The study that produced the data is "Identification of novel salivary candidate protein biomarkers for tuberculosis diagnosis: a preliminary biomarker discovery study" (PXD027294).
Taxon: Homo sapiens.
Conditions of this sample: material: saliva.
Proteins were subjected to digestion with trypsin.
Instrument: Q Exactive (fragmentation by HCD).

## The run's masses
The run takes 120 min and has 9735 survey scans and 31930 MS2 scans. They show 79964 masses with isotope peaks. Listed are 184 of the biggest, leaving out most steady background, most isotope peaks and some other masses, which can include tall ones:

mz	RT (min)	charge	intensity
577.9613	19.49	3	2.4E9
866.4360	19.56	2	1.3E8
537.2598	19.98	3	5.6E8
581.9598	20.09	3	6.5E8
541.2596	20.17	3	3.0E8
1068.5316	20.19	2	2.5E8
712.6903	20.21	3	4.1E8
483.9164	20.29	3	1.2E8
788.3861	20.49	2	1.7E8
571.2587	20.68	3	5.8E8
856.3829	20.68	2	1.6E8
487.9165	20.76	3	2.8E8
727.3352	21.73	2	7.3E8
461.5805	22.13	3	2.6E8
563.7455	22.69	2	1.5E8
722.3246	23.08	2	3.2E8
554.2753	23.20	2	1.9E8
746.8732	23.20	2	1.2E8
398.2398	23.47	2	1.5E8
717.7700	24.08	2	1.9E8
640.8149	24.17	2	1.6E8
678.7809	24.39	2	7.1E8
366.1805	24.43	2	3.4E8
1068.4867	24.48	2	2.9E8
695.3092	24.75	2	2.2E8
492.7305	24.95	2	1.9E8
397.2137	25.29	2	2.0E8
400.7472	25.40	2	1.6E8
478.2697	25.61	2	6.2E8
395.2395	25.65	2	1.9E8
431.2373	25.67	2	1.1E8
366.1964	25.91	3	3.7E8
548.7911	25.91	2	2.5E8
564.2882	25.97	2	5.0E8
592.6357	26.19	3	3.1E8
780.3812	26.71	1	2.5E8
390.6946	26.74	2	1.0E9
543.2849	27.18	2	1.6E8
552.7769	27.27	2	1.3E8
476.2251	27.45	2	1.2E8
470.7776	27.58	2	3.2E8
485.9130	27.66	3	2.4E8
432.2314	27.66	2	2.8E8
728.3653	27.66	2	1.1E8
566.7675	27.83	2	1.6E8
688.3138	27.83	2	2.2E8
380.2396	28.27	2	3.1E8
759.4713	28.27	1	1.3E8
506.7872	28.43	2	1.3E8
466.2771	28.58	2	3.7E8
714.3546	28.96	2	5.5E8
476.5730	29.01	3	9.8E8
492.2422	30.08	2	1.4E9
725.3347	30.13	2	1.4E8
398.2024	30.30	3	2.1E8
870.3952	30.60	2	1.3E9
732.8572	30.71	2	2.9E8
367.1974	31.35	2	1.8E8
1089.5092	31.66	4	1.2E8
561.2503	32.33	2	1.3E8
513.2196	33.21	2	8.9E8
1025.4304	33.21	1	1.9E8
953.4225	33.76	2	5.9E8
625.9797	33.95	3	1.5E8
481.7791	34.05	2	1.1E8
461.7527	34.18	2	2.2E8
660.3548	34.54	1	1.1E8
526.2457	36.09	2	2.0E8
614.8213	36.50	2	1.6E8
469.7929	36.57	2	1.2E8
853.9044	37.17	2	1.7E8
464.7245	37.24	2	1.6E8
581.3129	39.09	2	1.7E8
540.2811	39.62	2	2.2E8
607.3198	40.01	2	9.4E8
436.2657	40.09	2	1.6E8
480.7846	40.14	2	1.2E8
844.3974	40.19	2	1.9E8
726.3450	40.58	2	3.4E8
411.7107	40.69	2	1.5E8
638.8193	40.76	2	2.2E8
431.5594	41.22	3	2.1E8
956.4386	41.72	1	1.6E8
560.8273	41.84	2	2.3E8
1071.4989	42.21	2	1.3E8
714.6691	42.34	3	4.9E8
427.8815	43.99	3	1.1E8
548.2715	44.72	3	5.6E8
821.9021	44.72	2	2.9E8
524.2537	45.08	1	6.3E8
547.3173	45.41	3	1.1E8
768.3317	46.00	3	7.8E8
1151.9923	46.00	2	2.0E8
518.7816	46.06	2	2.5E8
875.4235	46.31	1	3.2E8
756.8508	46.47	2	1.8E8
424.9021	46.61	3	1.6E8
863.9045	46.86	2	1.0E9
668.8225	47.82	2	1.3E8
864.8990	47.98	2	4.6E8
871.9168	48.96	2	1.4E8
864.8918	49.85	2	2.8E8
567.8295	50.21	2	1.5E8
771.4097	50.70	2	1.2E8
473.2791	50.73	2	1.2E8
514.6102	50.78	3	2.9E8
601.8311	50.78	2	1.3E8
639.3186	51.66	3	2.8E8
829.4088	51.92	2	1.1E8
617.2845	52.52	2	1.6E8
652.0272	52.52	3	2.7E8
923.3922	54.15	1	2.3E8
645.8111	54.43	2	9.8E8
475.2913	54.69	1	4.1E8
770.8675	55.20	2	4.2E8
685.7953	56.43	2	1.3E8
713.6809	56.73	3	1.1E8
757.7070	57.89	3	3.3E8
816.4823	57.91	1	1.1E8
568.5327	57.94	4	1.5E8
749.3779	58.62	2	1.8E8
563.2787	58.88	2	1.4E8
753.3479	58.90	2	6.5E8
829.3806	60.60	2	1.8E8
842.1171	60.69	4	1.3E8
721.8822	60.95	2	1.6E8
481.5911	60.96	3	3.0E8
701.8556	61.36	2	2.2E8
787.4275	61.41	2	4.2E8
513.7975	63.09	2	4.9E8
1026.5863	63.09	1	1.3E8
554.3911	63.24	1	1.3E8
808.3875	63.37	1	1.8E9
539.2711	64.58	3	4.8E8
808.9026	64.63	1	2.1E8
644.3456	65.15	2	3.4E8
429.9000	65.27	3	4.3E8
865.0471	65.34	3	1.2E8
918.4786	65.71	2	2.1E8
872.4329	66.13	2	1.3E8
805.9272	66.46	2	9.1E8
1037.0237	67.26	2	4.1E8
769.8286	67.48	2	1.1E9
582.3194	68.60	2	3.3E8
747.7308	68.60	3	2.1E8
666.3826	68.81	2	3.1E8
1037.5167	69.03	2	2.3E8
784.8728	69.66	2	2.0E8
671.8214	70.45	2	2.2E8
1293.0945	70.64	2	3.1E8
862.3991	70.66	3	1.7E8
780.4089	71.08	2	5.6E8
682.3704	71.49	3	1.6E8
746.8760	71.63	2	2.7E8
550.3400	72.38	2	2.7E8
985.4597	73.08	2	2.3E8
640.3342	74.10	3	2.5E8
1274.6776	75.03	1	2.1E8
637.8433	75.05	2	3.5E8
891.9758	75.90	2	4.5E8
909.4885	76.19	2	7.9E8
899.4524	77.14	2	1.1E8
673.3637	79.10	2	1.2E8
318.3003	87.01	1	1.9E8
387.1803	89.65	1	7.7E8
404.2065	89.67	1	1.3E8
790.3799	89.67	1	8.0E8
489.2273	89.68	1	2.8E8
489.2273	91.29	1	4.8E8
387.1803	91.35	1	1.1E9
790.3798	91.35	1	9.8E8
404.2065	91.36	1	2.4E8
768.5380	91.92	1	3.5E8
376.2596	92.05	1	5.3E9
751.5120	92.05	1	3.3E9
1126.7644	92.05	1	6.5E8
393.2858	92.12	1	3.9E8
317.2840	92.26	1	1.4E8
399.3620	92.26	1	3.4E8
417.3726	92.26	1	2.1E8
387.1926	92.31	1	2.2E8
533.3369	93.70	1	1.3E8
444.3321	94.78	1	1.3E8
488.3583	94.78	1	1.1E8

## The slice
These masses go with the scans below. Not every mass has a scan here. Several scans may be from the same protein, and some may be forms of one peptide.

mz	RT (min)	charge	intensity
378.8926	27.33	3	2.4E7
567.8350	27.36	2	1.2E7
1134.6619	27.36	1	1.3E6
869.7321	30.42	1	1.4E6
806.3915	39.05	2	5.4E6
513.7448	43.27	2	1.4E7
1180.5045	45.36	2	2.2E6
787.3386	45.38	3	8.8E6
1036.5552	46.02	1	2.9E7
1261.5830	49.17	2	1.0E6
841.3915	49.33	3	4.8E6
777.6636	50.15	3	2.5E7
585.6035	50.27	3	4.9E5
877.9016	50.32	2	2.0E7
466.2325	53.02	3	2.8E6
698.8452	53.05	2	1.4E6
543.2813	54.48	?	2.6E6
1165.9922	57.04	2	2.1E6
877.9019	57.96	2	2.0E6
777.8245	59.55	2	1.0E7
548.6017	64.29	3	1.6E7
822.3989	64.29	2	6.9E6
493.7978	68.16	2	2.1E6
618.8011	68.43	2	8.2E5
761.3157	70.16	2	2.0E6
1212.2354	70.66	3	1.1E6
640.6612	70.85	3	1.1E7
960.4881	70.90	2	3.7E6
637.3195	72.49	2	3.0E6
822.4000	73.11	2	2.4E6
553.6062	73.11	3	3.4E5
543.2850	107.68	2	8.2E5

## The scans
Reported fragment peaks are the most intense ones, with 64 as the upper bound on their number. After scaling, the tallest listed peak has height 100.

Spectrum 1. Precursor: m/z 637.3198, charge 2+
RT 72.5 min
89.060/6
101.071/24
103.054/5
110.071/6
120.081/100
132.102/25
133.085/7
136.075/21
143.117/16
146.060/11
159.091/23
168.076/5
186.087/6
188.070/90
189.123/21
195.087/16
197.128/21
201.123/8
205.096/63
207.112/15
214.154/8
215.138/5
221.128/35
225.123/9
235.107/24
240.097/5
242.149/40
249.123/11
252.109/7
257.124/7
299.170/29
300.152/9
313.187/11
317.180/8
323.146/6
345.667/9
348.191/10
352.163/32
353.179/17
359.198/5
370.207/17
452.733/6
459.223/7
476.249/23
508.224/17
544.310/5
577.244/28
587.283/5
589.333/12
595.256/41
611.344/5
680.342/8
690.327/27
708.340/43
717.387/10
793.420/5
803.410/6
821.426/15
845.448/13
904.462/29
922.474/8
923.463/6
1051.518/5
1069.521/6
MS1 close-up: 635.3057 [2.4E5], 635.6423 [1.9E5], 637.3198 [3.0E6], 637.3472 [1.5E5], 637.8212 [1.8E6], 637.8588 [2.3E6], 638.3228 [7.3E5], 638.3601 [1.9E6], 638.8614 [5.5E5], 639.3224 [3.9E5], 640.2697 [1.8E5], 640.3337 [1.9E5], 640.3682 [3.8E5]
Match: GHGAGGASILTFW
Estimated probability: 0.99
Source protein: Alpha-amylase 1A (AMY1A, P0DUB6) (or a close relative)
Identified fragments: imm H 110.07; imm F 120.08; imm W 159.09; internal-GAG 186.09; b(2) 195.09; internal-LT-H2O 197.13; internal-SI 201.12; y(1) 205.10; internal-LT 215.14; internal-TF-CO 221.13; internal-TF 249.12; b(3) 252.11; internal-AGGA 257.12; b(4) 323.15; b(9)-H2O++ 345.67; y(2) 352.16; b(11)-H2O++ 452.73; b(7) 508.22; b(8)-H2O 577.24; b(8) 595.26; a(9) 680.34; b(9)-H2O 690.33; b(9) 708.34; b(10)-H2O 803.41; b(10) 821.43; b(11)-H2O 904.46; b(11) 922.47; b(12)-H2O 1051.52

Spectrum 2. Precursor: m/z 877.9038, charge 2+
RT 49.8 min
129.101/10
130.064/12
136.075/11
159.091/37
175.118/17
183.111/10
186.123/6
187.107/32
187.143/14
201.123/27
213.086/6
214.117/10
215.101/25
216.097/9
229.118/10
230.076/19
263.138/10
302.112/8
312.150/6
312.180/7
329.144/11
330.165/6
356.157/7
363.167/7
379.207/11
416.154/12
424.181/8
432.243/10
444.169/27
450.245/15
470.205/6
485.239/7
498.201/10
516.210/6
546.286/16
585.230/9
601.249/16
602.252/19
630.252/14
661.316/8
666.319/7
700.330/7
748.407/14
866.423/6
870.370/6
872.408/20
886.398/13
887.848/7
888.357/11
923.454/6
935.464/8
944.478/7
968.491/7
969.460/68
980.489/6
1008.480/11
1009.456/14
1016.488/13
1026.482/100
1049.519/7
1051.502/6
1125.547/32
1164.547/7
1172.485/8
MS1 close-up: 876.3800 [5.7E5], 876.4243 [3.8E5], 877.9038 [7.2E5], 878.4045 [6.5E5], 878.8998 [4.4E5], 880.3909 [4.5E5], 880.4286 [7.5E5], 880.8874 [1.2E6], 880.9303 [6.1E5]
Match: DVNDWVGPPNDNGVT[+27.9949]K
Estimated probability: 0.85
Source protein: Alpha-amylase 1A (AMY1A, P0DUB6)
Identified fragments: y(1)-H2O 129.10; imm W 159.09; internal-VN-CO 186.12; a(2) 187.11; internal-VT[+27.9949]-CO 201.12; internal-VN 214.12; b(2) 215.10; internal-VT[+27.9949] 229.12; internal-ND 230.08; internal-DW 302.11; b(3) 329.14; internal-NDW 416.15; internal-PPND 424.18; y(4) 432.24; b(4) 444.17; y(9)++ 485.24; y(5) 546.29; a(5) 602.25; b(5) 630.25; y(6) 661.32; y(8) 872.41; y(9) 969.46; y(10)-H2O 1008.48; y(10)-NH3 1009.46; y(10) 1026.48; y(11) 1125.55

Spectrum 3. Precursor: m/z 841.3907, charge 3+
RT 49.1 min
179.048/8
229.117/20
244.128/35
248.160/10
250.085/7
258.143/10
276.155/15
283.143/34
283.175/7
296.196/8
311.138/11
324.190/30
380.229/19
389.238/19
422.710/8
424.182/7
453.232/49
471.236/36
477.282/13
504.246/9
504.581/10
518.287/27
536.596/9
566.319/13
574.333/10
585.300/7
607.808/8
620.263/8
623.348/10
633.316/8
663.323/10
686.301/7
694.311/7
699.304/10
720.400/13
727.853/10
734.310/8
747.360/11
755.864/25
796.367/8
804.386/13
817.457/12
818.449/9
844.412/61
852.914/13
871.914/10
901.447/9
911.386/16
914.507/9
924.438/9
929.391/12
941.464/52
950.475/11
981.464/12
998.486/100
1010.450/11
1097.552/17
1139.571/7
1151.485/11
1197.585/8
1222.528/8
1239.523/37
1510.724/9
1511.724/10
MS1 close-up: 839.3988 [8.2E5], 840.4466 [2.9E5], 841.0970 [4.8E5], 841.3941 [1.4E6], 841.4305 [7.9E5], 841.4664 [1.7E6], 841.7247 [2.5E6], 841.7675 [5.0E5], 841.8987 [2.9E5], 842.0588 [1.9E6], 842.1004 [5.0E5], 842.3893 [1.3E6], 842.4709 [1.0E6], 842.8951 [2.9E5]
Match: YFENGK[+57.0215]DVNDWVGPPNDNGVTK
Estimated probability: 0.65
Other contenders: YFE[+57.0215]NGKDVNDWVGPPNDNGVTK 0.05
These differ only in where the modification sits.
Source protein: Alpha-amylase 1A (AMY1A, P0DUB6), if the peptide is right
Identified fragments (best match): y(2) 248.16; internal-GVT 258.14; a(2) 283.14; b(2) 311.14; y(8)++ 422.71; internal-PPND 424.18; y(9)++ 471.24; y(5) 518.29; b(10)++ 620.26; y(6) 633.32; y(7) 747.36; b(6) 796.37; y(8) 844.41; b(7) 911.39; y(9)-NH3 924.44; y(9) 941.46; y(10)-NH3 981.46; y(10) 998.49; b(8) 1010.45; y(11) 1097.55; b(10) 1239.52

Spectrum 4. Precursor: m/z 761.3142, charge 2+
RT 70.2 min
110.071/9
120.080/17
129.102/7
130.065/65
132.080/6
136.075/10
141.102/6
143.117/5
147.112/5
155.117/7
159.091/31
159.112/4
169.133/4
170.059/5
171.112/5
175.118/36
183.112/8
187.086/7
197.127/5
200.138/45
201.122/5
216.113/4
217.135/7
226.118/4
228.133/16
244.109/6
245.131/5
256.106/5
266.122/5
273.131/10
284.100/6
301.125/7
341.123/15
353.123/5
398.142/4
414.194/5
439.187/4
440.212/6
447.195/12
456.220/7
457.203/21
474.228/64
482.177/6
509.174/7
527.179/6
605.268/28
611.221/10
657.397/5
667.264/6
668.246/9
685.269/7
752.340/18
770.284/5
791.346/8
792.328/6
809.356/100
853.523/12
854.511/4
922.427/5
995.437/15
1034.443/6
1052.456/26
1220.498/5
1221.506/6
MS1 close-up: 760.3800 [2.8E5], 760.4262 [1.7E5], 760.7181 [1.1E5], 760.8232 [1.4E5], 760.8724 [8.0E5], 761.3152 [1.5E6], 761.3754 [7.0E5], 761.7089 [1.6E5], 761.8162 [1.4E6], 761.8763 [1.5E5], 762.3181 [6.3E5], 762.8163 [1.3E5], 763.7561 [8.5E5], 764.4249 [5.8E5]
Match: no peptide assigned

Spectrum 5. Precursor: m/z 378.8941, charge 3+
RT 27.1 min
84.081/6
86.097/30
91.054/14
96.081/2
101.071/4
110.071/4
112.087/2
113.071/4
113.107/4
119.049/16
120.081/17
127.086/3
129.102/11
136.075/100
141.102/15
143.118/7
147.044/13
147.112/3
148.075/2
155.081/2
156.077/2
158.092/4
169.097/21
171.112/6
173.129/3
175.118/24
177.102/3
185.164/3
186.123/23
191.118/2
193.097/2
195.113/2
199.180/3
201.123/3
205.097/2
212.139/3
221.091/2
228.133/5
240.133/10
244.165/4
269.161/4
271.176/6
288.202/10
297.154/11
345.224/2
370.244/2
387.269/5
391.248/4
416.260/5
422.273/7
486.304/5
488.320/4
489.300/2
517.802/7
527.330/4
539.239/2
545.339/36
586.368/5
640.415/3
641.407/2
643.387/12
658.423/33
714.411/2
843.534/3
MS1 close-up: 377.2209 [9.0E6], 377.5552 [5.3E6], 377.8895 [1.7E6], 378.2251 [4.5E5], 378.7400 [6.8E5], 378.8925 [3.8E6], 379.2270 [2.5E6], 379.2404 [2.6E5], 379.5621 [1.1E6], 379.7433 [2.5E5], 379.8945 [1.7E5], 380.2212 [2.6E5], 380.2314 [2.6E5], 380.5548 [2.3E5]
Match: YGAK[+57.0215]LGTVIR
Estimated probability: 0.90
Source protein: Alpha-amylase 1A (AMY1A, P0DUB6) (or a close relative)
Identified fragments: imm L/I 86.10; imm R-NH3 112.09; imm Y 136.08; internal-LG-CO 143.12; y(1)-NH3 158.09; internal-LG 171.11; internal-TV-CO 173.13; y(1) 175.12; a(2) 193.10; internal-TV 201.12; b(2) 221.09; y(2)-NH3 271.18; y(2) 288.20; y(3)-NH3 370.24; y(3) 387.27; y(7)++ 422.27; y(9)++ 486.30; y(4) 488.32; y(5)-H2O 527.33; y(5) 545.34; y(6)-H2O 640.42; y(6) 658.42; y(7) 843.53

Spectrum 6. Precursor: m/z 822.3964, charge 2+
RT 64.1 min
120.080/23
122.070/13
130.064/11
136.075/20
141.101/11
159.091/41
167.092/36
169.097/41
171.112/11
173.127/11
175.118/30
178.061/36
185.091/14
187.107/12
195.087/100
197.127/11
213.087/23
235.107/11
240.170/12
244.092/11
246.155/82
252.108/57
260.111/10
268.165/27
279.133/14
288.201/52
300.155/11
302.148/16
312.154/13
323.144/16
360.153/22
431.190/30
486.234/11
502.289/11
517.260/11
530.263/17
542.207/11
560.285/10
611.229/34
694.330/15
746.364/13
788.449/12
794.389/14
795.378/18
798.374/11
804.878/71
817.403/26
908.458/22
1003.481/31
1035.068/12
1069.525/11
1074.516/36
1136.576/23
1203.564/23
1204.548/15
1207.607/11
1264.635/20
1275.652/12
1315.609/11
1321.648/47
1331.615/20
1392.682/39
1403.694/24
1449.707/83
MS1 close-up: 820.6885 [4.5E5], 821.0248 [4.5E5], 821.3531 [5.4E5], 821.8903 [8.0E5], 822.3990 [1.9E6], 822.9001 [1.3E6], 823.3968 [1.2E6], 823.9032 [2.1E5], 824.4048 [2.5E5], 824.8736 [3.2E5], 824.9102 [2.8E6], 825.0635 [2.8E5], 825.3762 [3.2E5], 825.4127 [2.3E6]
Against scan 1, this peptide measures about 370.15 Da heavier. Shared peaks include scan 1's b(2), b(3) and b(4).
Match: GHGAGGAS[+27.9949]ILTFWDAR
Estimated probability: 0.90
Source protein: Alpha-amylase 1A (AMY1A, P0DUB6) (or a close relative)
Identified fragments: imm F 120.08; imm W 159.09; a(2) 167.09; y(1) 175.12; b(2) 195.09; internal-GAS[+27.9949] 244.09; y(2) 246.16; b(3) 252.11; internal-AS[+27.9949]I 300.16; b(4) 323.14; y(5) 694.33; y(6) 795.38; y(7) 908.46; y(9) 1136.58; y(10) 1207.61; y(11) 1264.64; y(12) 1321.65; y(13) 1392.68; y(14) 1449.71

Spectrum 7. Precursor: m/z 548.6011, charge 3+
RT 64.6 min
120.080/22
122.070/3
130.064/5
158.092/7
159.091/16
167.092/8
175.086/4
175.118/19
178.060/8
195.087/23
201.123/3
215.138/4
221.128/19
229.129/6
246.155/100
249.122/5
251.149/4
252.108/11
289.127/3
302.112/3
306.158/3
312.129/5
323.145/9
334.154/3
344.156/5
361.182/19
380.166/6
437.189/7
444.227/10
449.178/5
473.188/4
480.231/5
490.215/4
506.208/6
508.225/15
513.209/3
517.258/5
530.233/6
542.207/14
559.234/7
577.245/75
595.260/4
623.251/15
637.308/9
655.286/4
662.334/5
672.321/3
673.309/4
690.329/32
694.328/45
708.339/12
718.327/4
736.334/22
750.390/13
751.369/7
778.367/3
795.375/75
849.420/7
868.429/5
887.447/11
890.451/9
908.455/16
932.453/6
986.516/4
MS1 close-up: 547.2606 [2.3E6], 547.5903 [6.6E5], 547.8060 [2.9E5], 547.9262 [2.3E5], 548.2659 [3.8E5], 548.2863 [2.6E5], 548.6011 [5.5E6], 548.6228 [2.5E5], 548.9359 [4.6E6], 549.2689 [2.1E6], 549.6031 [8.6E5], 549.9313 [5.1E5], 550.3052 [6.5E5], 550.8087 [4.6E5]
The same neutral mass as scan 6, at another charge. Shared peaks include that scan's b(2), b(3), b(4), y(1), y(2), y(5), y(6) and y(7).
Match: GHGAGGAS[+27.9949]ILTFWDAR
Estimated probability: 0.90
Source protein: Alpha-amylase 1A (AMY1A, P0DUB6) (or a close relative)
Identified fragments: imm F 120.08; y(1)-NH3 158.09; imm W 159.09; a(2) 167.09; y(1) 175.12; b(2) 195.09; internal-LT 215.14; internal-TF-CO 221.13; y(2)-NH3 229.13; y(2) 246.16; internal-TF 249.12; b(3) 252.11; internal-WD 302.11; internal-FW-CO 306.16; b(8)++ 312.13; b(4) 323.15; internal-FW 334.15; y(3)-NH3 344.16; y(3) 361.18; b(5) 380.17; b(6) 437.19; internal-FWD 449.18; a(7) 480.23; b(7)-H2O 490.22; b(7) 508.23; y(4)-NH3 530.23; a(8) 595.26; b(8) 623.25; y(5) 694.33; a(9) 708.34; b(9)-H2O 718.33; b(9) 736.33; y(6) 795.38; b(10) 849.42; y(7)-H2O 890.45; y(7) 908.46; b(11)-H2O 932.45

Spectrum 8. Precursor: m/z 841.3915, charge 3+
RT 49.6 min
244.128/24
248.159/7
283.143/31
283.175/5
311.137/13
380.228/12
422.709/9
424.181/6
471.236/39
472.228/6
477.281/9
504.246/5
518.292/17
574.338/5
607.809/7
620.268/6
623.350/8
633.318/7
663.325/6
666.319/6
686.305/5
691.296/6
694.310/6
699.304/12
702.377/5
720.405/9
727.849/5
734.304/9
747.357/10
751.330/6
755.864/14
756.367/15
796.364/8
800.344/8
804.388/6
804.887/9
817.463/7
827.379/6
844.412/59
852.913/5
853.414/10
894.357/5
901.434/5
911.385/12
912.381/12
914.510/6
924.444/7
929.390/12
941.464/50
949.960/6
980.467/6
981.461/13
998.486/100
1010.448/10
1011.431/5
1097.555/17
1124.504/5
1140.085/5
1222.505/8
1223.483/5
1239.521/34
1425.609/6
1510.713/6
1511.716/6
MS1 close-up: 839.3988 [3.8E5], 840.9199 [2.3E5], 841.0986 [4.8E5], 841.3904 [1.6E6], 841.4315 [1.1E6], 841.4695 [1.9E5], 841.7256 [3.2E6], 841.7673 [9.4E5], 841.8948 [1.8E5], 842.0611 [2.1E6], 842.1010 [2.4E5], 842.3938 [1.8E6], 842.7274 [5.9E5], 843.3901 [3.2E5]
Match: YFENGK[+57.0215]DVNDWVGPPNDNGVTK
Estimated probability: 0.65
Other contenders: YFE[+57.0215]NGKDVNDWVGPPNDNGVTK 0.05
These differ only in where the modification sits.
Source protein: Alpha-amylase 1A (AMY1A, P0DUB6), if the peptide is right
Identified fragments (best match): y(2) 248.16; a(2) 283.14; b(2) 311.14; y(8)++ 422.71; internal-PPND 424.18; y(9)++ 471.24; y(5) 518.29; b(10)++ 620.27; y(6) 633.32; y(7) 747.36; b(6) 796.36; y(8)-NH3 827.38; y(8) 844.41; b(7)-NH3 894.36; b(7) 911.39; b(7) isotope 912.38; y(9)-NH3 924.44; y(9) 941.46; y(10)-H2O 980.47; y(10)-NH3 981.46; y(10) 998.49; b(8) 1010.45; y(11) 1097.56; b(9) 1124.50; b(10)-NH3 1222.51; b(10) 1239.52; b(11) 1425.61

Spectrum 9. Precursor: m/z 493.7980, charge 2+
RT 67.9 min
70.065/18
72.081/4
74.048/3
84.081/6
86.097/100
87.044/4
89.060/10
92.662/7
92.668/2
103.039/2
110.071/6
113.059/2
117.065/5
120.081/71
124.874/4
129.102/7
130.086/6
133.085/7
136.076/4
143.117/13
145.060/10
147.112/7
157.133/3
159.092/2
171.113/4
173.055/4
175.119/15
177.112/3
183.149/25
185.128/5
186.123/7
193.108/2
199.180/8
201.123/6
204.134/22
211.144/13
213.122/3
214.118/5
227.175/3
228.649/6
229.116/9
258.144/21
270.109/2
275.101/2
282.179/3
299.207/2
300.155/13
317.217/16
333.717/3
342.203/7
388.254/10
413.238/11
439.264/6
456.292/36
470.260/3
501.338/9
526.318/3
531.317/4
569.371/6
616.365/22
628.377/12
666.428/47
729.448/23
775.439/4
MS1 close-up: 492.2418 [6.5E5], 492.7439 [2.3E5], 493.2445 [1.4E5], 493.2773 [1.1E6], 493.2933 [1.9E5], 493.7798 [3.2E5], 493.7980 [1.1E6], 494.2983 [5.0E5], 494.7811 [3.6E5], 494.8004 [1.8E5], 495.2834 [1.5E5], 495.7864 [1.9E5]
Match: SGLLDLALGK
Estimated probability: 0.99
Source protein: Alpha-amylase 1A (AMY1A, P0DUB6)
Identified fragments: imm K-NH3 84.08; imm L/I 86.10; a(2) 117.07; y(1)-H2O 129.10; y(1)-NH3 130.09; b(2) 145.06; y(1) 147.11; y(2)-H2O 186.12; y(2) 204.13; b(3) 258.14; y(3)-H2O 299.21; internal-DLA 300.16; y(3) 317.22; internal-LLD 342.20; y(4) 388.25; internal-LDLA 413.24; y(5) 501.34; y(6) 616.37; y(7) 729.45

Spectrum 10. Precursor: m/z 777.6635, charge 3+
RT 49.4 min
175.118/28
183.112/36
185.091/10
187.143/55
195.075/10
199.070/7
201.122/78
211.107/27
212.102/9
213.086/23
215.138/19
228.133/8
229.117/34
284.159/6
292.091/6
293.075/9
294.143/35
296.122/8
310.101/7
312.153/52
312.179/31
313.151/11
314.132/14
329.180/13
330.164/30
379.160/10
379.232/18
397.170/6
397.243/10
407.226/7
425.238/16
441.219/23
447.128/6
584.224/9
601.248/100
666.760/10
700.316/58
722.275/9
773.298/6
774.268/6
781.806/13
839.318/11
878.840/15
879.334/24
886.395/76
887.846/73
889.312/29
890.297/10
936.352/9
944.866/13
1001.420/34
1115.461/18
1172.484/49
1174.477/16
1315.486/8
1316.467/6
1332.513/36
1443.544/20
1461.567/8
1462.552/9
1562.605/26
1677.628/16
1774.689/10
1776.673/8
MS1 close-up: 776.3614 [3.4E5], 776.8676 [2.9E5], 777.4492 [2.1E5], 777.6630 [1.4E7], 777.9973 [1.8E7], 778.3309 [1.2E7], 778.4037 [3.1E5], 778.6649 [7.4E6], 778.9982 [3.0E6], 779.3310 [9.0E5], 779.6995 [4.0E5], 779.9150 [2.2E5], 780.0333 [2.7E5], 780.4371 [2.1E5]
Match: EVTINPDTT[+27.9949]C[+57.0215]GNDWVC[+57.0215]EHR
Estimated probability: 0.65
Other contenders: EVTINPDT[+27.9949]TC[+57.0215]GNDWVC[+57.0215]EHR 0.20
These differ only in where the modification sits.
Source protein: Alpha-amylase 1A (AMY1A, P0DUB6) (or a close relative)
Identified fragments (best match): y(1) 175.12; internal-PD-CO 185.09; internal-TI-CO 187.14; a(2) 201.12; b(2)-H2O 211.11; internal-NP 212.10; internal-PD 213.09; internal-TI 215.14; internal-IN 228.13; b(2) 229.12; internal-PDT-H2O 296.12; b(3)-H2O 312.15; y(2) 312.18; internal-PDT 314.13; internal-TIN 329.18; b(3) 330.16; b(4)-H2O 425.24; y(3) 441.22; internal-C[+57.0215]GND 447.13; y(4)-NH3 584.22; y(4) 601.25; y(10)++ 666.76; y(5) 700.32; y(11)-H2O++ 722.28; y(12)-NH3++ 773.30; y(12)++ 781.81; y(13)++ 839.32; y(14)-H2O++ 878.84; y(14)-NH3++ 879.33; y(6) 886.40; y(14)++ 887.85; y(15)-NH3++ 936.35; y(15)++ 944.87; y(7) 1001.42; y(8) 1115.46; y(9) 1172.48; y(10)-NH3 1315.49; y(10) 1332.51; y(11)-H2O 1443.54; y(11) 1461.57; y(12) 1562.61; y(13) 1677.63; y(14) 1774.69

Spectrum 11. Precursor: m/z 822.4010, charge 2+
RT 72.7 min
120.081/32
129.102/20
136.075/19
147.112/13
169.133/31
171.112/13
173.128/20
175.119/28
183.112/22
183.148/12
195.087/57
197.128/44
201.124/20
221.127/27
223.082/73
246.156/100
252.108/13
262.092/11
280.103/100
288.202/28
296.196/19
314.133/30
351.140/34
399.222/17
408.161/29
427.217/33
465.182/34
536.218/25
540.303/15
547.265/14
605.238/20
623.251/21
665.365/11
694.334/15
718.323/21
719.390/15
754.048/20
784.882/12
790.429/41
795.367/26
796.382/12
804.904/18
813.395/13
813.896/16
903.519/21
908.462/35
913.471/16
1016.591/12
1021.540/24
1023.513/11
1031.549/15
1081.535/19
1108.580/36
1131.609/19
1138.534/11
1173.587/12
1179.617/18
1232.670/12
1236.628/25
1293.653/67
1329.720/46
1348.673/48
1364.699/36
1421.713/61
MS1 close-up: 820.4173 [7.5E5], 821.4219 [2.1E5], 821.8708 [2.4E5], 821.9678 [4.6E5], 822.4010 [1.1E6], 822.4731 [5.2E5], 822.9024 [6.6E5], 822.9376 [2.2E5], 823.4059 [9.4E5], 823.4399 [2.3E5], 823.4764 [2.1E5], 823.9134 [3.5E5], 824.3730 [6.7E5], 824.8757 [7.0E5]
Same neutral mass as scan 7, at another charge, but 8 min later. A modification may sit on another residue here, which would move the fragments between the two sites. Shared peaks include scan 7's b(8), y(1), y(2), y(5), y(6) and y(7).
Match: [+27.9949]-GHGAGGASILTFWDAR
Estimated probability: 0.90
Source protein: Alpha-amylase 1A (AMY1A, P0DUB6) (or a close relative)
Identified fragments: imm F 120.08; internal-SI-CO 173.13; y(1) 175.12; internal-SI-H2O 183.11; a(2) 195.09; internal-SI 201.12; b(2) 223.08; y(2) 246.16; a(3) 252.11; b(3)-H2O 262.09; b(3) 280.10; b(4) 351.14; b(5) 408.16; b(6) 465.18; b(7) 536.22; y(4) 547.27; b(8)-H2O 605.24; b(8) 623.25; y(5) 694.33; b(9)-H2O 718.32; y(6) 795.37; precursor-H2O++ 813.40; precursor-NH3++ 813.90; y(7) 908.46; y(8) 1021.54; y(9) 1108.58; y(10) 1179.62; y(11) 1236.63; y(12) 1293.65; y(13) 1364.70; y(14) 1421.71

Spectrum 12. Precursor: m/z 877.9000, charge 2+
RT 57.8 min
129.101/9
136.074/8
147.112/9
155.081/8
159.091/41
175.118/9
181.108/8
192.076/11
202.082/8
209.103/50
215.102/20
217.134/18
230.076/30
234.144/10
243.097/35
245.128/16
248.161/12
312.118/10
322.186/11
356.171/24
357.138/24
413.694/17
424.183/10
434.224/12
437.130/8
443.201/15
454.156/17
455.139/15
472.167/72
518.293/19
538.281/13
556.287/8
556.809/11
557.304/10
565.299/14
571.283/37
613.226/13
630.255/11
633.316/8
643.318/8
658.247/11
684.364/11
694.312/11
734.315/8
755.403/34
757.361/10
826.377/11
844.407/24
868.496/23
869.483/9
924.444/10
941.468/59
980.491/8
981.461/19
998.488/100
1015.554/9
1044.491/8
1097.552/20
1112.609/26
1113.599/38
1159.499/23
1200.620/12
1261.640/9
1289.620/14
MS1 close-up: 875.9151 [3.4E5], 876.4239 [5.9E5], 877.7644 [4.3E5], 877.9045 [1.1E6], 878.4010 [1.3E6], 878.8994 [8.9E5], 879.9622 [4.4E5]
Match: [+27.9949]-DVNDWVGPPNDNGVTK
Estimated probability: 0.75
Source protein: Alpha-amylase 1A (AMY1A, P0DUB6), if the peptide is right
Identified fragments: y(1)-H2O 129.10; y(1) 147.11; internal-GP 155.08; imm W 159.09; internal-ND-CO 202.08; a(2) 215.10; internal-ND 230.08; b(2) 243.10; y(2) 248.16; b(3) 357.14; internal-PPND 424.18; b(4)-H2O 454.16; b(4)-NH3 455.14; b(4) 472.17; y(5) 518.29; y(6) 633.32; b(5) 658.25; y(8) 844.41; y(9)-NH3 924.44; y(9) 941.47; y(10)-H2O 980.49; y(10)-NH3 981.46; y(10) 998.49; y(11) 1097.55

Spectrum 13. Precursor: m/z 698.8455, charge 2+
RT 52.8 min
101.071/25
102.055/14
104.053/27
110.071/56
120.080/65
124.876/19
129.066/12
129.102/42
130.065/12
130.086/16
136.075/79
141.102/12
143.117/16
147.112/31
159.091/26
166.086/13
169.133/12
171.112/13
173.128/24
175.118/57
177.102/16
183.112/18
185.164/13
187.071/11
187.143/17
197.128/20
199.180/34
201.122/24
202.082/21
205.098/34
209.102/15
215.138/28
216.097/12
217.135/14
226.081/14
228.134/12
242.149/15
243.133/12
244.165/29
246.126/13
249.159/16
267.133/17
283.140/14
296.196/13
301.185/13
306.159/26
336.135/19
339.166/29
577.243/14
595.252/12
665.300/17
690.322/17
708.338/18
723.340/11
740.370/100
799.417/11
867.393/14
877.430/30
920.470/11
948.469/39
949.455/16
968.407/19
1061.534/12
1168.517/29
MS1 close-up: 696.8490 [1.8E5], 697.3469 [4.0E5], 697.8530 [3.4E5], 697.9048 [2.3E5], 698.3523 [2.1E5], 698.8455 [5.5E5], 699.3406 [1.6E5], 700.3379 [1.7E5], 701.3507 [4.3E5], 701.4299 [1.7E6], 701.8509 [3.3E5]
Match: GFMLAHPYGFTR
Estimated probability: 0.99
Source protein: Alpha-amylase 1A (AMY1A, P0DUB6) (or a close relative)
Identified fragments: imm M 104.05; imm H 110.07; imm F 120.08; imm Y 136.08; y(1) 175.12; a(2) 177.10; b(2) 205.10; b(3) 336.14; precursor-NH3++ 690.32; y(6)-NH3 723.34; y(6) 740.37; y(7) 877.43; y(8) 948.47; y(9) 1061.53

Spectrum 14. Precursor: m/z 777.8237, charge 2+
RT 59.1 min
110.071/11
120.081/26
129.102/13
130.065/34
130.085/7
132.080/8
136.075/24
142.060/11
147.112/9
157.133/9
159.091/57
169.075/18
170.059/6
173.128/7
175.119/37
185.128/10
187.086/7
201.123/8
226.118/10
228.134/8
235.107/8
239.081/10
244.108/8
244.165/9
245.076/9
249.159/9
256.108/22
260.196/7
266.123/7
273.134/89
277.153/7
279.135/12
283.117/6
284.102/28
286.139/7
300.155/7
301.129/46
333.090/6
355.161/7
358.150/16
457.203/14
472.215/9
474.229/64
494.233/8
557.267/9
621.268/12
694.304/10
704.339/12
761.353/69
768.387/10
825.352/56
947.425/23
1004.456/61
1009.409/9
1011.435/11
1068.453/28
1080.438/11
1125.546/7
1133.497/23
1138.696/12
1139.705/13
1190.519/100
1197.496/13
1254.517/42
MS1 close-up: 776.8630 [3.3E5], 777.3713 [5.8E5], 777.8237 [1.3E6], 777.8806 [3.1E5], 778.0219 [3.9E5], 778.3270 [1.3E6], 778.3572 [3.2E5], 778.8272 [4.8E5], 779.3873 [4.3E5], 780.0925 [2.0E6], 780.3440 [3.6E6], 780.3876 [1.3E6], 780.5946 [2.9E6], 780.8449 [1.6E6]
Match: NWGEGWGFM[+15.9949]PSDR
Estimated probability: 0.99
Source protein: Alpha-amylase 1A (AMY1A, P0DUB6) (or a close relative)
Identified fragments: imm F 120.08; imm W 159.09; y(1) 175.12; internal-WG 244.11; a(2) 273.13; b(2)-H2O 283.12; b(2)-NH3 284.10; b(2) 301.13; b(3) 358.15; y(4)-NH3 457.20; y(4) 474.23; y(5)-CH4SO 557.27; y(5) 621.27; y(7)-CH4SO 761.35; y(7) 825.35; y(9)-CH4SO 1004.46; y(8) 1011.44; y(9) 1068.45; y(10)-CH4SO 1133.50; y(11)-CH4SO 1190.52; y(10) 1197.50; y(11) 1254.52

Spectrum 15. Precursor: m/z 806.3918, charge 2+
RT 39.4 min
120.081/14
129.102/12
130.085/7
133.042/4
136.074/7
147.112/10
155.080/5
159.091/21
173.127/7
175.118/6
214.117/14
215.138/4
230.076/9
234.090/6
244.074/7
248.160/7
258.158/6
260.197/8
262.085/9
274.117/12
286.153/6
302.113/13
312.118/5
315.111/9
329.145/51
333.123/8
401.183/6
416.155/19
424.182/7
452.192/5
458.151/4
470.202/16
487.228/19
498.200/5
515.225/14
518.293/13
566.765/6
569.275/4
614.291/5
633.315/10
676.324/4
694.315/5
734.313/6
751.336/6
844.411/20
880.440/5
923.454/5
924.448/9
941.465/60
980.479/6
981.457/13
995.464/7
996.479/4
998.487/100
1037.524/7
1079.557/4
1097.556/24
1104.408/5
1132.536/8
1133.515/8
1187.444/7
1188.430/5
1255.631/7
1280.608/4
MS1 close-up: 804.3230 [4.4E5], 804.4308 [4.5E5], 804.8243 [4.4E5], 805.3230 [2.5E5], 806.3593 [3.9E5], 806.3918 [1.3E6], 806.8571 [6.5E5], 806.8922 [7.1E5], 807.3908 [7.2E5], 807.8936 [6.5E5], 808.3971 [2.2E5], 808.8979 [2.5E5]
Match: VNDWVGPPNDNGVTK
Estimated probability: 0.99
Source protein: Alpha-amylase 1A (AMY1A, P0DUB6)
Identified fragments: y(1)-H2O 129.10; y(1)-NH3 130.09; y(1) 147.11; internal-GP 155.08; imm W 159.09; b(2) 214.12; internal-ND 230.08; y(2) 248.16; internal-WV-CO 258.16; internal-DW-CO 274.12; internal-WV 286.15; internal-DW 302.11; b(3)-NH3 312.12; b(3) 329.15; internal-DWV 401.18; internal-NDW 416.16; internal-PPND 424.18; a(4) 487.23; b(4)-NH3 498.20; b(4) 515.23; y(5) 518.29; b(5) 614.29; y(6) 633.32; b(7)-NH3 751.34; y(8) 844.41; y(9)-H2O 923.45; y(9)-NH3 924.45; y(9) 941.47; y(10)-H2O 980.48; y(10)-NH3 981.46; y(10) 998.49; y(11) 1097.56

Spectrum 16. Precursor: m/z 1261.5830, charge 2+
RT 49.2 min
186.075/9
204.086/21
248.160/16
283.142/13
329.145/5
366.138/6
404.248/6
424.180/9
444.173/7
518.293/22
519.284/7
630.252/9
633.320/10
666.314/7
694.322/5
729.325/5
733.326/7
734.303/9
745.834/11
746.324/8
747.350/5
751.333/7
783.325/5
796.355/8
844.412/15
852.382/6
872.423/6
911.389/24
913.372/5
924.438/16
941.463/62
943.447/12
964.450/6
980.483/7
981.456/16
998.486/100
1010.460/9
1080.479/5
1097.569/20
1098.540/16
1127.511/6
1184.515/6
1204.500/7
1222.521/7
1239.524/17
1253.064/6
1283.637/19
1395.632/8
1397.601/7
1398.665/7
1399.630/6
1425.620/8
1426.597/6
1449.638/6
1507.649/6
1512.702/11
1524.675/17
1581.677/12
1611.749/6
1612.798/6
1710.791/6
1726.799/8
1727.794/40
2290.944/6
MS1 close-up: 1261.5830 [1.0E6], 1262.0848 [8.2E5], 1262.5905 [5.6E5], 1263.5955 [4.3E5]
Against scan 15, this peptide measures about 910.38 Da heavier. The peaks in common include scan 15's y(2), y(5), y(6), y(8), y(9), y(10) and y(11). Moved by the same mass: scan 15's b(3) to 1239.52 (b(10) here), b(4) to 1425.62 (b(11) here), b(5) to 1524.68 (b(12) here).
Match: YFENGK[+57.0215]DVNDWVGPPNDNGVTK
Estimated probability: 0.65
Other contenders: YFE[+57.0215]NGKDVNDWVGPPNDNGVTK 0.05
These differ only in where the modification sits.
Source protein: Alpha-amylase 1A (AMY1A, P0DUB6), if the peptide is right
Identified fragments (best match): y(2) 248.16; a(2) 283.14; internal-DVN 329.15; y(4) 404.25; internal-PPND 424.18; internal-DVND 444.17; y(5) 518.29; y(6) 633.32; y(7) 747.35; b(6) 796.36; y(8) 844.41; b(7) 911.39; y(9)-NH3 924.44; y(9) 941.46; y(10)-H2O 980.48; y(10)-NH3 981.46; y(10) 998.49; b(8) 1010.46; y(11) 1097.57; b(10) 1239.52; precursor-NH3++ 1253.06; y(12) 1283.64; a(11) 1397.60; y(13) 1398.67; b(11) 1425.62; b(12)-NH3 1507.65; y(14) 1512.70; b(12) 1524.68; b(13) 1581.68; y(15) 1611.75; y(16) 1726.80

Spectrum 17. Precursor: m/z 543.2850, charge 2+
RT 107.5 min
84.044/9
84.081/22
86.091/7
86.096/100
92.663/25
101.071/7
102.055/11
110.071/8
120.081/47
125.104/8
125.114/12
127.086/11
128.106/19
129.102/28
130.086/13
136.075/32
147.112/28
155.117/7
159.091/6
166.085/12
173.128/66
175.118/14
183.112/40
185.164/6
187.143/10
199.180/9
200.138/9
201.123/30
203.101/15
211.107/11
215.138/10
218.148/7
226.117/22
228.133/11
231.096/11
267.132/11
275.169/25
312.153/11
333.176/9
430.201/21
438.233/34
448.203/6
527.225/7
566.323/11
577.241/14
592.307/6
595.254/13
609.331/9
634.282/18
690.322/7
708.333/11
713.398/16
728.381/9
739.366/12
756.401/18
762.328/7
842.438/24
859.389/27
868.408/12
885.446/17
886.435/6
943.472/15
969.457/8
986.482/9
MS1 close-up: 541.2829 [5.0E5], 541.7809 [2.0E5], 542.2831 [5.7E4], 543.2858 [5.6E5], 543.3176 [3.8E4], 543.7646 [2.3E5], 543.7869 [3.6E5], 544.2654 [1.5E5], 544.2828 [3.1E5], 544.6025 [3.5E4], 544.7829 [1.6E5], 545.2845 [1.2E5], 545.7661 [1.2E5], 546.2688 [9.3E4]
Match: VTEFK[+43.0058]YGAK
Estimated probability: 0.90
Source protein: Alpha-amylase 1A (AMY1A, P0DUB6) (or a close relative)
Identified fragments: imm E-H2O 84.04; imm K-NH3 84.08; imm E 102.06; imm F 120.08; y(1)-H2O 129.10; y(1)-NH3 130.09; imm Y 136.08; y(1) 147.11; a(2) 173.13; b(2)-H2O 183.11; y(2)-H2O 200.14; b(2) 201.12; internal-TE-CO 203.10; y(4)-NH3++ 211.11; y(2) 218.15; internal-TE 231.10; y(3) 275.17; b(3)-H2O 312.15; y(4) 438.23; y(5)-NH3 592.31; y(5) 609.33; y(6)-NH3 739.37; y(6) 756.40; b(7) 868.41; y(7) 885.45; y(8)-NH3 969.46; y(8) 986.48

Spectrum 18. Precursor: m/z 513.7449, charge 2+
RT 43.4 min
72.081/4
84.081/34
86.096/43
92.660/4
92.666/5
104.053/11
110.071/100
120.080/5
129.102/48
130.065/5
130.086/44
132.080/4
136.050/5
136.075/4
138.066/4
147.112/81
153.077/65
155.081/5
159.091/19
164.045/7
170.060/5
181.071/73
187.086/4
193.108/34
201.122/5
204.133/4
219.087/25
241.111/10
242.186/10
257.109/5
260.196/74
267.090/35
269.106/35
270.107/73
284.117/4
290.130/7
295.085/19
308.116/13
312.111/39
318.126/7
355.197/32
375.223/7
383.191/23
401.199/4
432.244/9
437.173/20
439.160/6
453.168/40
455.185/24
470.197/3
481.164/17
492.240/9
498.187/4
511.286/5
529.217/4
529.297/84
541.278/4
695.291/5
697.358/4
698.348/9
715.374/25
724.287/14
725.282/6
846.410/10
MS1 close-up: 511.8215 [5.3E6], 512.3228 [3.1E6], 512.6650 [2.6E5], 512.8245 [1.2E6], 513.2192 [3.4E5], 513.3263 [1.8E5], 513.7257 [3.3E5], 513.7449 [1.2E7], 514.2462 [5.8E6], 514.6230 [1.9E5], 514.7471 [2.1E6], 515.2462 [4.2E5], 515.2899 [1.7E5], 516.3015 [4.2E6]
Match: [+43.0058]-HMWPGDIK
Estimated probability: 0.90
Source protein: Alpha-amylase 1A (AMY1A, P0DUB6) (or a close relative)
Identified fragments: imm K-NH3 84.08; imm L/I 86.10; imm M 104.05; imm H 110.07; y(1)-H2O 129.10; y(1)-NH3 130.09; y(1) 147.11; a(1) 153.08; internal-PG 155.08; imm W 159.09; b(1) 181.07; y(2)-H2O 242.19; y(2) 260.20; internal-PGD 270.11; a(2) 284.12; internal-MW-CO 290.13; b(2) 312.11; internal-MW 318.13; y(3) 375.22; internal-PGDI 383.19; y(4) 432.24; a(3) 470.20; b(3) 498.19; y(5)-H2O 511.29; y(5) 529.30; y(6)-H2O 697.36; y(6)-NH3 698.35; y(6) 715.37; y(7) 846.41

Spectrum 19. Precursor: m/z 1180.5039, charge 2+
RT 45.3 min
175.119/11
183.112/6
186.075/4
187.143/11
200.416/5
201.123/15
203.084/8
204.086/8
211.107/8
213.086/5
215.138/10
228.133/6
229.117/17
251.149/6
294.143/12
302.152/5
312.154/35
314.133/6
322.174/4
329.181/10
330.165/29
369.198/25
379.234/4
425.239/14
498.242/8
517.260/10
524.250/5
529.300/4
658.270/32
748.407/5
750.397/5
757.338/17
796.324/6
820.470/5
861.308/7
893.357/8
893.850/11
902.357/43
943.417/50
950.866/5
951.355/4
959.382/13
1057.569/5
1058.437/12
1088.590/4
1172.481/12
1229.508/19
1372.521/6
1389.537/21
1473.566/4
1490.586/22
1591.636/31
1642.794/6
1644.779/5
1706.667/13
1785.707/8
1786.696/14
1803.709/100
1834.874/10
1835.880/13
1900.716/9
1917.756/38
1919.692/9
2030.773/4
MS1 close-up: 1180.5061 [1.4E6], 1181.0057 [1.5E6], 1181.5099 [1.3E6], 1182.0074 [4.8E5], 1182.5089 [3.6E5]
Match: EVTINPDTTC[+57.0215]GNDWVC[+57.0215]EH[+57.0215]R
Estimated probability: 0.90
Source protein: Alpha-amylase 1A (AMY1A, P0DUB6) (or a close relative)
Identified fragments: y(1) 175.12; internal-TI-CO 187.14; a(2) 201.12; b(2)-H2O 211.11; internal-PD 213.09; internal-TI 215.14; internal-IN 228.13; b(2) 229.12; b(3)-H2O 312.15; internal-PDT 314.13; internal-TIN 329.18; b(3) 330.17; y(2) 369.20; b(4)-H2O 425.24; y(3) 498.24; y(4) 658.27; y(5) 757.34; y(12)++ 796.32; y(14)-H2O++ 893.36; y(14)-NH3++ 893.85; y(14)++ 902.36; y(6) 943.42; y(15)-NH3++ 950.87; y(15)++ 959.38; y(7) 1058.44; y(8) 1172.48; y(9) 1229.51; y(10)-NH3 1372.52; y(10) 1389.54; y(11)-NH3 1473.57; y(11) 1490.59; y(12) 1591.64; y(13) 1706.67; y(14)-H2O 1785.71; y(14)-NH3 1786.70; y(14) 1803.71; y(15)-NH3 1900.72; y(15) 1917.76

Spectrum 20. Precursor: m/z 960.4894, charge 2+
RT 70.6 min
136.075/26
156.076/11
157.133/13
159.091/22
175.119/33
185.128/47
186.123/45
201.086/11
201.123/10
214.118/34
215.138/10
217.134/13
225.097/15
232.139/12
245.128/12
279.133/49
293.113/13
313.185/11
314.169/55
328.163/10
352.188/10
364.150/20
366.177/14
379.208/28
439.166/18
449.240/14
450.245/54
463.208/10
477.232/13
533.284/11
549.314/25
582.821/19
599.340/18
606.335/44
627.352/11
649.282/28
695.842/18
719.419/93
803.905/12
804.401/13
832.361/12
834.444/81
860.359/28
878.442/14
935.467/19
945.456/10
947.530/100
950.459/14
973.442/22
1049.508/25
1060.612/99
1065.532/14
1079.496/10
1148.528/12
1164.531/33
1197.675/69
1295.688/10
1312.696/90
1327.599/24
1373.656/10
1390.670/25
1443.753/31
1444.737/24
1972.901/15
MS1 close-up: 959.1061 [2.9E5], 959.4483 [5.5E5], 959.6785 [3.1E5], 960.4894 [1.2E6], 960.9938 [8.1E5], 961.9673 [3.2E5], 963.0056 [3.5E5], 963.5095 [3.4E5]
Match: IAEYMN[+0.9840]HLIDIGVAGFR
Estimated probability: 0.99
Source protein: Alpha-amylase 1A (AMY1A, P0DUB6) (or a close relative)
Identified fragments: imm Y 136.08; a(2) 157.13; y(1) 175.12; b(2) 185.13; internal-AE 201.09; internal-EY 293.11; b(3) 314.17; internal-AEY 364.15; internal-N[+0.9840]HL 366.18; y(3) 379.21; a(4) 449.24; y(4) 450.25; b(4) 477.23; y(5) 549.31; y(11)++ 599.34; y(6) 606.34; y(7) 719.42; y(14)++ 803.91; y(14)++ isotope 804.40; a(7) 832.36; y(8) 834.44; b(7) 860.36; y(9) 947.53; b(8) 973.44; y(10) 1060.61; y(11) 1197.68; y(12) 1312.70

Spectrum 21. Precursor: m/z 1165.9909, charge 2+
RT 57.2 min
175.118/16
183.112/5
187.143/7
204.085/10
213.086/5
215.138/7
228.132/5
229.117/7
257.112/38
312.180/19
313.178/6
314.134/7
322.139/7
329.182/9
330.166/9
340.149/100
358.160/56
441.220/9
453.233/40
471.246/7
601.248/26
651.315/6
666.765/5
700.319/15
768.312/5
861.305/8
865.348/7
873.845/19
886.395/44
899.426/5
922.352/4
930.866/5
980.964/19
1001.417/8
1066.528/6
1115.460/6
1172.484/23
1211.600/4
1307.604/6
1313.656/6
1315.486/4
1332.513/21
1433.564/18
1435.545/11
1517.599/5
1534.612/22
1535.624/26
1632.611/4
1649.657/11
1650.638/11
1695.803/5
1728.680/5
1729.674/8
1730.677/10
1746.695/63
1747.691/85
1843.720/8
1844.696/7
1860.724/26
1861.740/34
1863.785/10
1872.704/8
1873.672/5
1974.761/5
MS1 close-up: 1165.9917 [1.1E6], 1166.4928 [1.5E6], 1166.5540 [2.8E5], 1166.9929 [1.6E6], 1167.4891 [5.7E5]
Match: [+27.9949]-EVTINPDTTC[+57.0215]GNDWVC[+57.0215]EHR
Estimated probability: 0.75
Other contenders: EVT[+27.9949]INPDTTC[+57.0215]GNDWVC[+57.0215]EHR 0.10
These differ only in where the modification sits.
Source protein: Alpha-amylase 1A (AMY1A, P0DUB6) (or a close relative)
Identified fragments (best match): y(1) 175.12; internal-TI-CO 187.14; internal-PD 213.09; internal-TI 215.14; internal-IN 228.13; a(2) 229.12; b(2) 257.11; y(2) 312.18; internal-PDT 314.13; internal-TIN 329.18; a(3) 330.17; b(3)-H2O 340.15; b(3) 358.16; y(3) 441.22; b(4)-H2O 453.23; b(4) 471.25; y(4) 601.25; y(10)++ 666.77; y(5) 700.32; y(14)-NH3++ 865.35; y(14)++ 873.85; y(6) 886.40; y(15)-NH3++ 922.35; y(15)++ 930.87; y(7) 1001.42; y(8) 1115.46; y(9) 1172.48; y(10)-NH3 1315.49; y(10) 1332.51; y(11) 1433.56; y(12)-NH3 1517.60; y(12) 1534.61; y(12) isotope 1535.62; y(13)-NH3 1632.61; y(13) 1649.66; y(14)-H2O 1728.68; y(14)-NH3 1729.67; y(14)-NH3 isotope 1730.68; y(14) 1746.70; y(14) isotope 1747.69; y(15)-NH3 1843.72; y(15) 1860.72; y(15) isotope 1861.74

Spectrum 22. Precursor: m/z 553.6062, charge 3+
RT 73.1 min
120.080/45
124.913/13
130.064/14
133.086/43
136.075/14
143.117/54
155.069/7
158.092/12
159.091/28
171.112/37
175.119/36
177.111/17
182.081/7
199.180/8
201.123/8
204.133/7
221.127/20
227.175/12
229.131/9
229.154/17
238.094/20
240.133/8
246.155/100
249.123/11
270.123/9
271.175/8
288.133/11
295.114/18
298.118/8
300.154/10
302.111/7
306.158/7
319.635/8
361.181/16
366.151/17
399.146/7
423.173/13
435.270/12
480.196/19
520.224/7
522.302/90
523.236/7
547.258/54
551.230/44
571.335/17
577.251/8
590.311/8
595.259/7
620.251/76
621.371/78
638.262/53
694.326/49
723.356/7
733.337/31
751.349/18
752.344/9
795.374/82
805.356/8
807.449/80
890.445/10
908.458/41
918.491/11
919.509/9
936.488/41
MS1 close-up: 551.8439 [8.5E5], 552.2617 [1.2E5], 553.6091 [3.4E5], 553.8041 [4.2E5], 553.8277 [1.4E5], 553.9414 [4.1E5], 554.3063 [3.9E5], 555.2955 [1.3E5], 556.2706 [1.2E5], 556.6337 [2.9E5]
Relative to scan 11, the neutral mass is about 15.01 Da heavier. Shared peaks include scan 11's y(1), y(2), y(4), y(5), y(6) and y(7). Moved by the same mass: that scan's b(2) to 238.09, b(3) to 295.11, b(4) to 366.15, b(5) to 423.17, b(6) to 480.20.
Match: [+43.0058]-GHGAGGASILTFWDAR
Estimated probability: 0.90
Source protein: Alpha-amylase 1A (AMY1A, P0DUB6) (or a close relative)
Identified fragments: imm F 120.08; y(1)-NH3 158.09; imm W 159.09; y(1) 175.12; internal-IL-CO 199.18; internal-SI 201.12; internal-TF-CO 221.13; internal-IL 227.18; y(2)-NH3 229.13; b(2) 238.09; y(2) 246.16; internal-TF 249.12; b(3) 295.11; internal-WD 302.11; b(8)++ 319.64; y(3) 361.18; b(4) 366.15; b(5) 423.17; b(6) 480.20; a(7) 523.24; y(4) 547.26; b(7) 551.23; y(10)++ 590.31; b(8)-H2O 620.25; b(8) 638.26; y(5) 694.33; a(9) 723.36; b(9)-H2O 733.34; b(9) 751.35; y(6) 795.37; y(7)-H2O 890.45; y(7) 908.46

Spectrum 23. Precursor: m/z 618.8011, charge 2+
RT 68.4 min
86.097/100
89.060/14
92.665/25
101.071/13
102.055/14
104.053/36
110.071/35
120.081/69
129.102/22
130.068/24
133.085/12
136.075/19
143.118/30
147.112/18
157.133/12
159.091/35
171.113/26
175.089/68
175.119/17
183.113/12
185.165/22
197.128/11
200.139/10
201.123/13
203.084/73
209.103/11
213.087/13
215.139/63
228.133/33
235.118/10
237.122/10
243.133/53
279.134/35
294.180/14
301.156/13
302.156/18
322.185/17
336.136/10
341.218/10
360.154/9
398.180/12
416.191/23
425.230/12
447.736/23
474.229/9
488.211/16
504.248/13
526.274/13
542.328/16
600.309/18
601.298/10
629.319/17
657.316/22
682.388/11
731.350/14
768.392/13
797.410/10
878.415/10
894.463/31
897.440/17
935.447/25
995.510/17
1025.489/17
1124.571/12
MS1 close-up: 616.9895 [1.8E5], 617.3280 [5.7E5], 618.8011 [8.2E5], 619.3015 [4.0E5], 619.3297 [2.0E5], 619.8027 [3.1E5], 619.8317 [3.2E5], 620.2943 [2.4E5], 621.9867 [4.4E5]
Match: MAVGFMLAHPY
Estimated probability: 0.99
Source protein: Alpha-amylase 1A (AMY1A, P0DUB6) (or a close relative)
Identified fragments: imm L/I 86.10; imm M 104.05; imm H 110.07; imm F 120.08; imm Y 136.08; a(2) 175.09; b(2) 203.08; internal-AVG 228.13; y(2) 279.13; b(3) 302.16; internal-LAH 322.19; internal-GFM 336.14; y(3)-H2O 398.18; y(3) 416.19; y(5) 600.31; y(6) 731.35; y(7) 878.42; y(8) 935.45

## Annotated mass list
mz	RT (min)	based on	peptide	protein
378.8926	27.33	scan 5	YGAK[+57.0215]LGTVIR	AMY1A (or a close relative)
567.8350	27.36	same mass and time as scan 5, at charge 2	YGAK[+57.0215]LGTVIR	AMY1A (or a close relative)
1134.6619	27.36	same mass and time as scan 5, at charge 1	YGAK[+57.0215]LGTVIR	AMY1A (or a close relative)
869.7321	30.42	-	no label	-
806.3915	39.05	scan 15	VNDWVGPPNDNGVTK	AMY1A
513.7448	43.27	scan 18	[+43.0058]-HMWPGDIK	AMY1A (or a close relative)
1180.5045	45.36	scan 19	EVTINPDTTC[+57.0215]GNDWVC[+57.0215]EH[+57.0215]R	AMY1A (or a close relative)
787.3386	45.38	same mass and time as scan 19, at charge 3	EVTINPDTTC[+57.0215]GNDWVC[+57.0215]EH[+57.0215]R	AMY1A (or a close relative)
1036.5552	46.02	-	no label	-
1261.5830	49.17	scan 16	YFENGK[+57.0215]DVNDWVGPPNDNGVTK (uncertain)	AMY1A, if the peptide is right
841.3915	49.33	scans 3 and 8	YFENGK[+57.0215]DVNDWVGPPNDNGVTK (uncertain)	AMY1A, if the peptide is right
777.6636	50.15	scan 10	EVTINPDTT[+27.9949]C[+57.0215]GNDWVC[+57.0215]EHR (site uncertain)	AMY1A (or a close relative)
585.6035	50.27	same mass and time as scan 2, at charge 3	DVNDWVGPPNDNGVT[+27.9949]K	AMY1A
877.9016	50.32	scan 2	DVNDWVGPPNDNGVT[+27.9949]K	AMY1A
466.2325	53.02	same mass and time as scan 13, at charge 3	GFMLAHPYGFTR	AMY1A (or a close relative)
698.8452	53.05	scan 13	GFMLAHPYGFTR	AMY1A (or a close relative)
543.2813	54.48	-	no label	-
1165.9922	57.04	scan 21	[+27.9949]-EVTINPDTTC[+57.0215]GNDWVC[+57.0215]EHR (site uncertain)	AMY1A (or a close relative)
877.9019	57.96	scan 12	[+27.9949]-DVNDWVGPPNDNGVTK (uncertain)	AMY1A, if the peptide is right
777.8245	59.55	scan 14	NWGEGWGFM[+15.9949]PSDR	AMY1A (or a close relative)
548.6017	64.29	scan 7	GHGAGGAS[+27.9949]ILTFWDAR	AMY1A (or a close relative)
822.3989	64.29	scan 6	GHGAGGAS[+27.9949]ILTFWDAR	AMY1A (or a close relative)
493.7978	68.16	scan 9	SGLLDLALGK	AMY1A
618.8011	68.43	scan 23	MAVGFMLAHPY	AMY1A (or a close relative)
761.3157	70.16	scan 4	no label	-
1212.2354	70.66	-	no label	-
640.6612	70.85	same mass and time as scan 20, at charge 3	IAEYMN[+0.9840]HLIDIGVAGFR	AMY1A (or a close relative)
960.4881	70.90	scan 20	IAEYMN[+0.9840]HLIDIGVAGFR	AMY1A (or a close relative)
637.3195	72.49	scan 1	GHGAGGASILTFW	AMY1A (or a close relative)
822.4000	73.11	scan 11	[+27.9949]-GHGAGGASILTFWDAR	AMY1A (or a close relative)
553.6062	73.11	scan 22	[+43.0058]-GHGAGGASILTFWDAR	AMY1A (or a close relative)
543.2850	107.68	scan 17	VTEFK[+43.0058]YGAK	AMY1A (or a close relative)

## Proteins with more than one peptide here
- Scans 1, 2, 5, 6, 7, 9, 10, 11, 13, 14, 15, 17, 18, 19, 20, 21, 22 and 23: 13 peptides of Alpha-amylase 1A (AMY1A, P0DUB6). These scans cover residues 178-187, 194-210, 216-223, 268-282, 294-306, 319-334, 338-352 and 368-402 of its 511 residues. 10 of the peptides could also come from a close relative. Scans 3, 8, 12 and 16 may belong here too.